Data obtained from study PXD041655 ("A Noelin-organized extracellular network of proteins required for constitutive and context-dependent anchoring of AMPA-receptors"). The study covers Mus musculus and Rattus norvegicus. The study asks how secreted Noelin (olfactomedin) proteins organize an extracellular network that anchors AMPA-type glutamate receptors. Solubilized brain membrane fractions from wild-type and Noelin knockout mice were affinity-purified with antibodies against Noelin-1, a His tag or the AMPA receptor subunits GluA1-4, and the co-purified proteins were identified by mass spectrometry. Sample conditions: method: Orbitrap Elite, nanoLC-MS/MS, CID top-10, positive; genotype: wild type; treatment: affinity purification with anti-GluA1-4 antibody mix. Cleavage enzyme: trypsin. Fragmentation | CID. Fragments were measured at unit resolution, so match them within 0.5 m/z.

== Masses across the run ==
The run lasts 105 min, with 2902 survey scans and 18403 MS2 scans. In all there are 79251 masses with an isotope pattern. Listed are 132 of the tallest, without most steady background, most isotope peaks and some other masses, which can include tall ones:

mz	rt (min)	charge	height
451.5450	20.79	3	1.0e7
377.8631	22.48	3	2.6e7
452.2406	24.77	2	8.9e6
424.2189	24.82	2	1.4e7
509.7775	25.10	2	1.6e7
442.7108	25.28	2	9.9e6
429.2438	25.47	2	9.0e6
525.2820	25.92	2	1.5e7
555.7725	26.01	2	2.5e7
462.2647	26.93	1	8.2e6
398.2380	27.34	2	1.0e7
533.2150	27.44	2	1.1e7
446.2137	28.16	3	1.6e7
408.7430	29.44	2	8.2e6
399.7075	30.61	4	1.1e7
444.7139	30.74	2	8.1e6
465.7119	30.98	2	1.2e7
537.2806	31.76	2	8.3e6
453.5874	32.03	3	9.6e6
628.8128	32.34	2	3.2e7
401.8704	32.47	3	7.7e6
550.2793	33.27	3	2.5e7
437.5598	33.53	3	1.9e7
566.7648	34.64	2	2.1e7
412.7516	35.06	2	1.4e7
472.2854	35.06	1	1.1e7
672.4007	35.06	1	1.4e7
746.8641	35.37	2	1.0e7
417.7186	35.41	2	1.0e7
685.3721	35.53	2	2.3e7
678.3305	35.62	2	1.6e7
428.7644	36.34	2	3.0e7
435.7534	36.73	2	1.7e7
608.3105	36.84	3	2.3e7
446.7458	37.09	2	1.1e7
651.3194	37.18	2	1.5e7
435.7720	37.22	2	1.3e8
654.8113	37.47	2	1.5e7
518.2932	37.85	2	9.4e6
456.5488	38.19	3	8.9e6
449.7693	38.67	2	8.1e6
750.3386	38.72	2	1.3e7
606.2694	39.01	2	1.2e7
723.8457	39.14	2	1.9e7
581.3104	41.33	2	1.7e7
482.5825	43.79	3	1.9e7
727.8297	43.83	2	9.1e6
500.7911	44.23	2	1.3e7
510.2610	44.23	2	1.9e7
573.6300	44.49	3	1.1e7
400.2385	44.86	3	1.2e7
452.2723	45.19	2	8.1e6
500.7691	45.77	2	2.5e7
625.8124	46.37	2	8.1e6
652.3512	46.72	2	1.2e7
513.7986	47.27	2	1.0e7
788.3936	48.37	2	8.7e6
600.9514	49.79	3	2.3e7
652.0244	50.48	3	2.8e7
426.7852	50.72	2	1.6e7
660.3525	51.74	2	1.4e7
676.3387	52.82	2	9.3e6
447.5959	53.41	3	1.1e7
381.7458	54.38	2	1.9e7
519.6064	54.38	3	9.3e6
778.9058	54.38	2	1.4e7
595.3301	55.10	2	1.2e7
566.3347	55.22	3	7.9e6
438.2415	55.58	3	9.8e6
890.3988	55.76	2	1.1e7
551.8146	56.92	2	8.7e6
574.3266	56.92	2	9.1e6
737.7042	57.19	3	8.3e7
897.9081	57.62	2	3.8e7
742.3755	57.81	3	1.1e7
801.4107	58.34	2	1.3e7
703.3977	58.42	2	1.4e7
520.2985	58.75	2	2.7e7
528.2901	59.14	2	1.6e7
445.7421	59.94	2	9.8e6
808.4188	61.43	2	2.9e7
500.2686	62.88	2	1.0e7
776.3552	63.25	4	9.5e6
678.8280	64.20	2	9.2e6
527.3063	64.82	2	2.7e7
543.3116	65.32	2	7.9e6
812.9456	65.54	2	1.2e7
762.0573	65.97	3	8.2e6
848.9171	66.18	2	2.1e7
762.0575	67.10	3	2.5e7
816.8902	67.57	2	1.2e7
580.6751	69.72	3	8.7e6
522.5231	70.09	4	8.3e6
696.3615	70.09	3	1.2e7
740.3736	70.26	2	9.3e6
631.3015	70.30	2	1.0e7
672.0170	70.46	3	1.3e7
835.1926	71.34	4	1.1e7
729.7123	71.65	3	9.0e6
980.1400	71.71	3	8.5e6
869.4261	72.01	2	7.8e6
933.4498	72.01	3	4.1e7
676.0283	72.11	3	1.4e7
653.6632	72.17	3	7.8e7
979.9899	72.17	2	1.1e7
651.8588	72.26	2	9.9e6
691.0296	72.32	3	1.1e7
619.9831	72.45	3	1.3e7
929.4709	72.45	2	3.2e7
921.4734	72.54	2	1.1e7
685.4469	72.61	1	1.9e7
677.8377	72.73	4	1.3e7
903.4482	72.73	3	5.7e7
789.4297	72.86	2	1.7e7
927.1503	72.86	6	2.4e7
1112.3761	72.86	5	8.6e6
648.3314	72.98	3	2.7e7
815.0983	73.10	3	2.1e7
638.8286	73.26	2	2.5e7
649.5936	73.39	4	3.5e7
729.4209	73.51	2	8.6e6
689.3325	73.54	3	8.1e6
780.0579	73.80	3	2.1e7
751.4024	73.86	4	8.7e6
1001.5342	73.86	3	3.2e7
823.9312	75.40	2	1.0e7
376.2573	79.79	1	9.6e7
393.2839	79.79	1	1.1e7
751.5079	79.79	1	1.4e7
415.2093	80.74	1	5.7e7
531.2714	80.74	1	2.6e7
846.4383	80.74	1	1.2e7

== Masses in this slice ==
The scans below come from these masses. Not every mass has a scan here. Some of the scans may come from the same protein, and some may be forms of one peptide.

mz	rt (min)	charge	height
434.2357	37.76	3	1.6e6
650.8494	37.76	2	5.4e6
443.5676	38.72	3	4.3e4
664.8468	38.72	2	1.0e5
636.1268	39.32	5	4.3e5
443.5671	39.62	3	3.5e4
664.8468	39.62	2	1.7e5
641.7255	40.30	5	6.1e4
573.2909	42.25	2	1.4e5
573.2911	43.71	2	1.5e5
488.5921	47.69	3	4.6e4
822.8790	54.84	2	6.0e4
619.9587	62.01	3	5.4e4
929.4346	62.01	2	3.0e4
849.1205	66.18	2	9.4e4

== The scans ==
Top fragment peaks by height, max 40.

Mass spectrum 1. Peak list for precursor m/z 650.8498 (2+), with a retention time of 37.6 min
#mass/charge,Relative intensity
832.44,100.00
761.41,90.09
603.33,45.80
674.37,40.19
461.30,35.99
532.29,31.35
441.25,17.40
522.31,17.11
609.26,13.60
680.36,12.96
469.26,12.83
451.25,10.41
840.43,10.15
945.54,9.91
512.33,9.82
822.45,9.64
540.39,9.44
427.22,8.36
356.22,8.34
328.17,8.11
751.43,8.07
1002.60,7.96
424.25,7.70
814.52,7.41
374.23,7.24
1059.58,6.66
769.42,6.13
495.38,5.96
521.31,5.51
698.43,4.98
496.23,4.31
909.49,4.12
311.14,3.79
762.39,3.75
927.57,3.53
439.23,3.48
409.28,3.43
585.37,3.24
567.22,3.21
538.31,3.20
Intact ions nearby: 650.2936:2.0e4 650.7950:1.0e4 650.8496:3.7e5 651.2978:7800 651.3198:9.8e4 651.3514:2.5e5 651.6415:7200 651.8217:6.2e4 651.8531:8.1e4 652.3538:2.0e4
Proposed sequence: LGAGGLASAAASAQR
Assignment confidence: confident
Protein: Proline-rich transmembrane protein 1 (Prrt1, O35449)
Assignments: {"a5+": 328.17, "b5+": 356.22, "y3+": 374.23, "a6+": 441.25, "b6-H2O+": 451.25, "y4+": 461.30, "b6+": 469.26, "a7+": 512.33, "y12-H2O++": 521.31, "b7-H2O+": 522.31, "y5+": 532.29, "b7+": 540.39, "y6+": 603.33, "b8-H2O+": 609.26, "y7+": 674.37, "b9-H2O+": 680.36, "b9+": 698.43, "b10-H2O+": 751.43, "y8+": 761.41, "y8+ iso1": 762.39, "b10+": 769.42, "y9-H2O+": 814.52, "b11-H2O+": 822.45, "y9+": 832.44, "b11+": 840.43, "b12-H2O+": 909.49, "y10+": 945.54, "y11+": 1002.60, "y12+": 1059.58}

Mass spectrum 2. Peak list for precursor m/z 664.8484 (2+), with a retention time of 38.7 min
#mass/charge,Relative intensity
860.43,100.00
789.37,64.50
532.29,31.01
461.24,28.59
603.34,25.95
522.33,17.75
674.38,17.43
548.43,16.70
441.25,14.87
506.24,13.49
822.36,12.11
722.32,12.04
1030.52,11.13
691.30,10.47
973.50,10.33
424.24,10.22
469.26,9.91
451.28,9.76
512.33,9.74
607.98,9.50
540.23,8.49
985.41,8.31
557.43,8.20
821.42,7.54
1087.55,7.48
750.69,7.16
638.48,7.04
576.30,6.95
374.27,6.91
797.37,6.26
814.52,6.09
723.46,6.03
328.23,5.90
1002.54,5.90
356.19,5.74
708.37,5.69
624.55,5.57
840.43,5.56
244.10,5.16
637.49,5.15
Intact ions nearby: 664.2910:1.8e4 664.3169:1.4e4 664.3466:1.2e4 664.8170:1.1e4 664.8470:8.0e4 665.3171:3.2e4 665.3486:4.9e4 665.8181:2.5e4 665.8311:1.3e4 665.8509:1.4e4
Against scan 1, this peptide measures about 28.00 Da heavier. Shared peaks include that scan's b6+, b7+, y3+, y4+, y5+, y6+ and y7+. Moved by the same mass: scan 1's b10+ to 797.37, y8+ to 789.37, y9+ to 860.43, y10+ to 973.50, y11+ to 1030.52.
Proposed sequence: LGAGGLAS[Formyl]AAASAQR
Assignment confidence: probable
Protein: Proline-rich transmembrane protein 1 (Prrt1, O35449)
Assignments: {"a5+": 328.23, "y3+": 374.27, "a6+": 441.25, "b6-H2O+": 451.28, "y4+": 461.24, "b6+": 469.26, "a7+": 512.33, "b7-H2O+": 522.33, "y5+": 532.29, "b7+": 540.23, "y6+": 603.34, "y7+": 674.38, "b9-H2O+": 708.37, "y8+": 789.37, "b10+": 797.37, "a11+": 840.43, "y9+": 860.43, "y10+": 973.50, "y11+": 1030.52, "y12+": 1087.55}

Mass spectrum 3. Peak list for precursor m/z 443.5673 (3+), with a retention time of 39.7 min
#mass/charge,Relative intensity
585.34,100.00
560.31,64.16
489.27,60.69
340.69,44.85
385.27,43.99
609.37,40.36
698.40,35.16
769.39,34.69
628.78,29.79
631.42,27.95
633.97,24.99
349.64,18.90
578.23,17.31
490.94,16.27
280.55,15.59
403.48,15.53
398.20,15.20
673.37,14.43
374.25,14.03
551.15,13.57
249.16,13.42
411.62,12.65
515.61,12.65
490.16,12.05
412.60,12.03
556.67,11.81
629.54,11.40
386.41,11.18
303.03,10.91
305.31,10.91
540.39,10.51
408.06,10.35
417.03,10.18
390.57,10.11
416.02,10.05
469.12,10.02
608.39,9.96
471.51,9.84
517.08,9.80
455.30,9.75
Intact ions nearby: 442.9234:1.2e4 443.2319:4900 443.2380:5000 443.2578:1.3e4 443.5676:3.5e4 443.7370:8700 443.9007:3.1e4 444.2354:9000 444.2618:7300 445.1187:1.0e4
Relative to scan 1, this peptide measures about 28.00 Da heavier. The peaks in common include scan 1's b7+, b9+, b10+ and y3+. Moved by the same mass: scan 1's y4+ to 489.27, y5+ to 560.31, y6+ to 631.42.
Proposed sequence: LGAGGLASAAAS[Formyl]AQR
Assignment confidence: probable
Protein: Proline-rich transmembrane protein 1 (Prrt1, O35449)
Assignments: {"b8-H2O++": 305.31, "b9-H2O++": 340.69, "b9++": 349.64, "y3+": 374.25, "b10++": 385.27, "y4+": 489.27, "y4+ iso1": 490.16, "b7+": 540.39, "y5+": 560.31, "y14++": 608.39, "b8-H2O+": 609.37, "y6+": 631.42, "b9+": 698.40, "b10+": 769.39}

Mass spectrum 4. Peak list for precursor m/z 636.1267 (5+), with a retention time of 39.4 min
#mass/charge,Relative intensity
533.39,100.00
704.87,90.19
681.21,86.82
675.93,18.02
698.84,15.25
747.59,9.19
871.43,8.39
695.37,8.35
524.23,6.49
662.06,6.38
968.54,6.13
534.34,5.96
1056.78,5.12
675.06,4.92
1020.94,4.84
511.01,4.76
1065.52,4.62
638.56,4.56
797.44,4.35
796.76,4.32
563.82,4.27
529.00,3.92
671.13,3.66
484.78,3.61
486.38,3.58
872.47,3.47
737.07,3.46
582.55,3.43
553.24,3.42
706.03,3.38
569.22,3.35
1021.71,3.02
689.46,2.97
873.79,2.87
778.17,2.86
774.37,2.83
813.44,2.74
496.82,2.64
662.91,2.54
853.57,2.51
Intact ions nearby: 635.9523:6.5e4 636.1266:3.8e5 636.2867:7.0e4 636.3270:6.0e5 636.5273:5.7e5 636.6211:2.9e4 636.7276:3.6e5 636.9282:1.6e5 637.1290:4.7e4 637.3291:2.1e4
Proposed sequence: GPSSSATLPRPPHHAPPGPAAGAPPPGC[Carbamidomethyl]ATLPR
Assignment confidence: probable
Protein: Proline-rich transmembrane protein 1 (Prrt1, O35449)
Assignments: {"y4+": 486.38, "y10++": 533.39, "b22+++": 681.21, "b23-H2O+++": 698.84, "b23+++": 704.87, "b15++": 747.59, "y7+": 774.37, "y8+": 871.43, "y8+ iso1": 872.47, "y9+": 968.54, "b23++": 1056.78, "y10+": 1065.52}

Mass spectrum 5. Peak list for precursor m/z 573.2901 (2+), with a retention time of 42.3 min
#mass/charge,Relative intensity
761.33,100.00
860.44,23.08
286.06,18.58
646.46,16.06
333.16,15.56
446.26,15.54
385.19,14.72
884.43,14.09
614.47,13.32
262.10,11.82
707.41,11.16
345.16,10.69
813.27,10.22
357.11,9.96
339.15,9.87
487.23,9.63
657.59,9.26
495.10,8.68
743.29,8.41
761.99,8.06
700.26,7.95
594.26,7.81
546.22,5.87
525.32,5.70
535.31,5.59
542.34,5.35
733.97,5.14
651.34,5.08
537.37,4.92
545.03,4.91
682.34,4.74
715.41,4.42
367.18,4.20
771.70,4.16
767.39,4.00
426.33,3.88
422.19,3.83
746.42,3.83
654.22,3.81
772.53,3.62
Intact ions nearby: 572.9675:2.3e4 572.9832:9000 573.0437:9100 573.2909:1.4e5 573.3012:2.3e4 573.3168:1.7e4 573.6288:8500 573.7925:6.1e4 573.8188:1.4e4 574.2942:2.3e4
Proposed sequence: GDLVS[Formyl]AEIASR
Assignment confidence: probable
Protein: Proline-rich transmembrane protein 1 (Prrt1, O35449)
Assignments: {"y2+": 262.10, "b3+": 286.06, "y3+": 333.16, "a4+": 357.11, "b4-H2O+": 367.18, "b4+": 385.19, "y4+": 446.26, "y9++": 487.23, "y6+": 646.46, "b7-H2O+": 682.34, "b7+": 700.26, "y7-H2O+": 743.29, "y7+": 761.33, "b8+": 813.27, "y8+": 860.44, "b9+": 884.43}

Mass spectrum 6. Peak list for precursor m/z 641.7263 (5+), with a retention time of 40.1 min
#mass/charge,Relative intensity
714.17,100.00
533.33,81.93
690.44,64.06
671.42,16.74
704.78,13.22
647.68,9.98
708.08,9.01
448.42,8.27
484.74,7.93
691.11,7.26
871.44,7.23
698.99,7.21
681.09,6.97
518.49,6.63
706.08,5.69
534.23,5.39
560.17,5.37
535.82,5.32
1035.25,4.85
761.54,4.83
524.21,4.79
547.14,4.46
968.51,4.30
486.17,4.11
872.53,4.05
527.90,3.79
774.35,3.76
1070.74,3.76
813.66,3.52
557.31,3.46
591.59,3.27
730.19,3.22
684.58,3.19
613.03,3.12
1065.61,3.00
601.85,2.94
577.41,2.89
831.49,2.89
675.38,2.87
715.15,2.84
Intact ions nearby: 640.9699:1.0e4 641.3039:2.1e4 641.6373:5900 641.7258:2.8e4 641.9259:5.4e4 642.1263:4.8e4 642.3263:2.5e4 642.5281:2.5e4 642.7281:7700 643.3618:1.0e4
Proposed sequence: GPS[Formyl]SSATLPRPPHHAPPGPAAGAPPPGC[Carbamidomethyl]ATLPR
Assignment confidence: unlikely
Other possibilities: GPSSS[Formyl]ATLPRPPHHAPPGPAAGAPPPGC[Carbamidomethyl]ATLPR, unlikely; GPSS[Formyl]SATLPRPPHHAPPGPAAGAPPPGC[Carbamidomethyl]ATLPR, unlikely; [Formyl]-GPSSSATLPRPPHHAPPGPAAGAPPPGC[Carbamidomethyl]ATLPR, unlikely
The peaks do not settle the modification site.
Protein: Proline-rich transmembrane protein 1 (Prrt1, O35449), if the peptide is right
Assignments (top candidate): {"y4+": 486.17, "y10++": 533.33, "y5+": 557.31, "b20+++": 647.68, "b22+++": 690.44, "b23-H2O+++ or y15-H2O++": 708.08, "b23+++": 714.17, "y7+": 774.35, "y8+": 871.44, "y8+ iso1": 872.53, "y9+": 968.51, "b22++": 1035.25, "y10+": 1065.61, "b23++": 1070.74}

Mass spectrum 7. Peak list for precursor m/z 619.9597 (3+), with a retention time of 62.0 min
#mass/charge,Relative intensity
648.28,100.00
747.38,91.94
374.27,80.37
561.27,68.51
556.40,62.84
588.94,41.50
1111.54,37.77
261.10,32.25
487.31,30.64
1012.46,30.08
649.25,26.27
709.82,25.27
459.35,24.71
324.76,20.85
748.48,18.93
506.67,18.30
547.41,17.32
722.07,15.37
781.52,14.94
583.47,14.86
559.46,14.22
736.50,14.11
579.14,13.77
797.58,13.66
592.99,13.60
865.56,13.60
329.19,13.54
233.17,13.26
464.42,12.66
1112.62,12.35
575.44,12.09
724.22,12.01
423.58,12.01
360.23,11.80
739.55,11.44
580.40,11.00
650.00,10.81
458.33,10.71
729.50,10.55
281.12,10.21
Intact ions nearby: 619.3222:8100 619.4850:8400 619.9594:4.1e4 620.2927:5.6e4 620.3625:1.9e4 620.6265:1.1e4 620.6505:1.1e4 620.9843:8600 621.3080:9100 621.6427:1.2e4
Proposed sequence: TYQTLEEFVVSPC[Carbamidomethyl]ER
Assignment confidence: confident
Protein: Brorin (Vwc2, Q8C8N3)
Assignments: {"y4++": 281.12, "y5++": 324.76, "y6++": 374.27, "y7++": 423.58, "b8++": 506.67, "b9-H2O++": 547.41, "b9++": 556.40, "y4+": 561.27, "y5+": 648.28, "y5+ iso1": 649.25, "b6+": 736.50, "y6+": 747.38, "y6+ iso1": 748.48, "y13++": 797.58, "b8+": 1012.46, "b9+": 1111.54, "b9+ iso1": 1112.62}

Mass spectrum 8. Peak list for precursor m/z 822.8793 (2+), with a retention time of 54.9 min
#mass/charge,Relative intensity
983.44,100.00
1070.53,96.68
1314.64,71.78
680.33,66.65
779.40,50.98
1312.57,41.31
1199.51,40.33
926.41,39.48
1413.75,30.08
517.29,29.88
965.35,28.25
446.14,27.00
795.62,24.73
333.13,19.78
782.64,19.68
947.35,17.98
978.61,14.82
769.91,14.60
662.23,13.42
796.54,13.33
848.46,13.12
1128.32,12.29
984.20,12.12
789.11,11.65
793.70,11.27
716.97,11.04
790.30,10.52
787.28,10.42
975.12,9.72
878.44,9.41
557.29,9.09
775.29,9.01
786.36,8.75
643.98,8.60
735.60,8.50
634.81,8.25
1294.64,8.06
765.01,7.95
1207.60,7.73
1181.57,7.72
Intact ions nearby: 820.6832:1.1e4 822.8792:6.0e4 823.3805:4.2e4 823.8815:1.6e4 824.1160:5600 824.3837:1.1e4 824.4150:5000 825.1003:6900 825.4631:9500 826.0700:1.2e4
Proposed sequence: GC[Propionamide]VDESGFVYAIGEK
Assignment confidence: likely
Protein: Brorin (Vwc2, Q8C8N3), if the peptide is right
Assignments: {"y3+": 333.13, "b4+ or y4+": 446.14, "y5+": 517.29, "b5-H2O+": 557.29, "b6+": 662.23, "y6+": 680.33, "y7+": 779.40, "y8+": 926.41, "b9-H2O+": 947.35, "b9+": 965.35, "y9+": 983.44, "y10+": 1070.53, "b10+": 1128.32, "y11+ or b11+": 1199.51, "b12-H2O+": 1294.64, "b12+": 1312.57, "y12+": 1314.64, "y13+": 1413.75}

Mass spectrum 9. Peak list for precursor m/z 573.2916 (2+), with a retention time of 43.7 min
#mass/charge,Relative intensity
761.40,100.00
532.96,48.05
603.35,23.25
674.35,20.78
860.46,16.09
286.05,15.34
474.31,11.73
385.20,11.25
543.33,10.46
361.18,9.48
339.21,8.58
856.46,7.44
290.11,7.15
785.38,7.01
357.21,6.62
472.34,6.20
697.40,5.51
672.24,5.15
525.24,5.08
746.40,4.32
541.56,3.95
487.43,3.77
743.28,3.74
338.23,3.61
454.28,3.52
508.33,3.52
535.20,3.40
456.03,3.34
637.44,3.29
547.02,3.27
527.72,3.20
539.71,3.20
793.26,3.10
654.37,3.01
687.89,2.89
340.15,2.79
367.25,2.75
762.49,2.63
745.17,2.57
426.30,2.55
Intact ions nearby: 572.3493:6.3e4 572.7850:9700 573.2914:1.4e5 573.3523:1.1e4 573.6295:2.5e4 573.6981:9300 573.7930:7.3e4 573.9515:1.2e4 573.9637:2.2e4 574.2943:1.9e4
The same precursor as scan 5. A modification may sit on another residue here, which would move the fragments between the two sites. Shared peaks include that scan's b3+, b4+, y7+ and y8+.
Proposed sequence: GDLVSAEIAS[Formyl]R
Assignment confidence: probable
Protein: Proline-rich transmembrane protein 1 (Prrt1, O35449)
Assignments: {"b3+": 286.05, "y2+": 290.11, "a4+": 357.21, "y3+": 361.18, "b4-H2O+": 367.25, "b4+": 385.20, "b5-H2O+": 454.28, "b5+": 472.34, "y4+": 474.31, "b6-H2O+": 525.24, "b6+": 543.33, "y5+": 603.35, "b7-H2O+": 654.37, "b7+": 672.24, "y6+": 674.35, "y7-H2O+": 743.28, "y7+": 761.40, "y7+ iso1": 762.49, "b8+": 785.38, "b9+": 856.46, "y8+": 860.46}

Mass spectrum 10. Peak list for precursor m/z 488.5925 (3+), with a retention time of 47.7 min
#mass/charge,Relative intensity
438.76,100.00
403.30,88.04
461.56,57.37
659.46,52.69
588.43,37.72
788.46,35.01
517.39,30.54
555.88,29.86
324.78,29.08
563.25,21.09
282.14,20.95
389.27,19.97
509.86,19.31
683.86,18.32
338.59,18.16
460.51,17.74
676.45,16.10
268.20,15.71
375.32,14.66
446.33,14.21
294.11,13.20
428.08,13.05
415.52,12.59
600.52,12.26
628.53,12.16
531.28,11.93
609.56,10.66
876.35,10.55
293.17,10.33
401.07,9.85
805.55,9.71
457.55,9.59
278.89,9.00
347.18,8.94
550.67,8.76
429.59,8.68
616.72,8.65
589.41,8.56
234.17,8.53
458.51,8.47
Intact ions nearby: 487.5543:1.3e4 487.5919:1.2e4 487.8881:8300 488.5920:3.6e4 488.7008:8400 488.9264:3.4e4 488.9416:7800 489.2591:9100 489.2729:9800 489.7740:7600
Proposed sequence: FRVC[Carbamidomethyl]IDAGVGQ[Deamidated]LK
Assignment confidence: probable
Protein: LINE-1 retrotransposable element ORF1 protein (Q6TUG2, Rattus norvegicus)
Assignments: {"b4++": 282.14, "a3+": 375.32, "y3+": 389.27, "b3+": 403.30, "y4+": 446.33, "b8++": 460.51, "b9++": 509.86, "y10++": 531.28, "b4+": 563.25, "b5+": 676.45, "y8+": 788.46}

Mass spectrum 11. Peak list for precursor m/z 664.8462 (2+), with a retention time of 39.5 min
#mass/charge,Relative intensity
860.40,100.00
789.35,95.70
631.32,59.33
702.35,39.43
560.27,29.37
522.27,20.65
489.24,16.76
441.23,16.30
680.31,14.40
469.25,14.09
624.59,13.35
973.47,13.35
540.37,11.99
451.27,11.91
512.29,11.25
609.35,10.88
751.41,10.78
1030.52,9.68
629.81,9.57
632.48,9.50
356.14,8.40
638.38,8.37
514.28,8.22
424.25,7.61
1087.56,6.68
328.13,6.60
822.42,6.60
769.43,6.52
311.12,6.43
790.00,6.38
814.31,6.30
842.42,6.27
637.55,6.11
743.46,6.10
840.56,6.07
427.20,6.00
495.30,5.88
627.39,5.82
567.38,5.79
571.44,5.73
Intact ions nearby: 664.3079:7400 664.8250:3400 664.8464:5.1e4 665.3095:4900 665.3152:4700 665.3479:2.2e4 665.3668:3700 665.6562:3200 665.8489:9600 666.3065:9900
Same neutral mass as scan 3, at another charge and at about the same time. Recurring here: that scan's b7+, b10+, y4+, y5+ and y6+.
Proposed sequence: LGAGGLASAAAS[Formyl]AQR
Assignment confidence: probable
Protein: Proline-rich transmembrane protein 1 (Prrt1, O35449)
Assignments: {"a5+": 328.13, "b5+": 356.14, "a6+": 441.23, "b6-H2O+": 451.27, "b6+": 469.25, "y4+": 489.24, "a7+": 512.29, "b7-H2O+": 522.27, "b7+": 540.37, "y5+": 560.27, "b8-H2O+": 609.35, "b8+": 627.39, "y6+": 631.32, "y6+ iso1": 632.48, "b9-H2O+": 680.31, "y7+": 702.35, "b10-H2O+": 751.41, "b10+": 769.43, "y8+": 789.35, "b11-H2O+": 822.42, "b11+": 840.56, "y9-H2O+": 842.42, "y9+": 860.40, "y10+": 973.47, "y11+": 1030.52, "y12+": 1087.56}

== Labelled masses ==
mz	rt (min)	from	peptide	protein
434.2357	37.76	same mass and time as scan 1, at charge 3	LGAGGLASAAASAQR	Prrt1
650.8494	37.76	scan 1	LGAGGLASAAASAQR	Prrt1
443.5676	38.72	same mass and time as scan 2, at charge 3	LGAGGLAS[Formyl]AAASAQR	Prrt1
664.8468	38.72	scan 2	LGAGGLAS[Formyl]AAASAQR	Prrt1
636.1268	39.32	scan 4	GPSSSATLPRPPHHAPPGPAAGAPPPGC[Carbamidomethyl]ATLPR	Prrt1
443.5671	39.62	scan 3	LGAGGLASAAAS[Formyl]AQR	Prrt1
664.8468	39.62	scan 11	LGAGGLASAAAS[Formyl]AQR	Prrt1
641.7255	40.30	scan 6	GPS[Formyl]SSATLPRPPHHAPPGPAAGAPPPGC[Carbamidomethyl]ATLPR (only a guess)	Prrt1, if the peptide is right
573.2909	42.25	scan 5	GDLVS[Formyl]AEIASR	Prrt1
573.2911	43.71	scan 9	GDLVSAEIAS[Formyl]R	Prrt1
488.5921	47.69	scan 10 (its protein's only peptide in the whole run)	FRVC[Carbamidomethyl]IDAGVGQ[Deamidated]LK	LINE-1 retrotransposable element ORF1 protein (Q6TUG2) (rests on one peptide)
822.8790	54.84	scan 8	GC[Propionamide]VDESGFVYAIGEK (uncertain)	Vwc2, if the peptide is right
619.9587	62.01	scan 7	TYQTLEEFVVSPC[Carbamidomethyl]ER	Vwc2
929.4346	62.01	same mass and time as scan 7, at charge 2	TYQTLEEFVVSPC[Carbamidomethyl]ER	Vwc2
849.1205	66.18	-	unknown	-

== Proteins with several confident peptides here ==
- Scans 1, 2, 3, 4, 5, 9 and 11: 3 peptides of Proline-rich transmembrane protein 1 (Prrt1, O35449). These scans cover residues 59-106 and 256-266 of its 306 residues. Scan 6 may belong here too.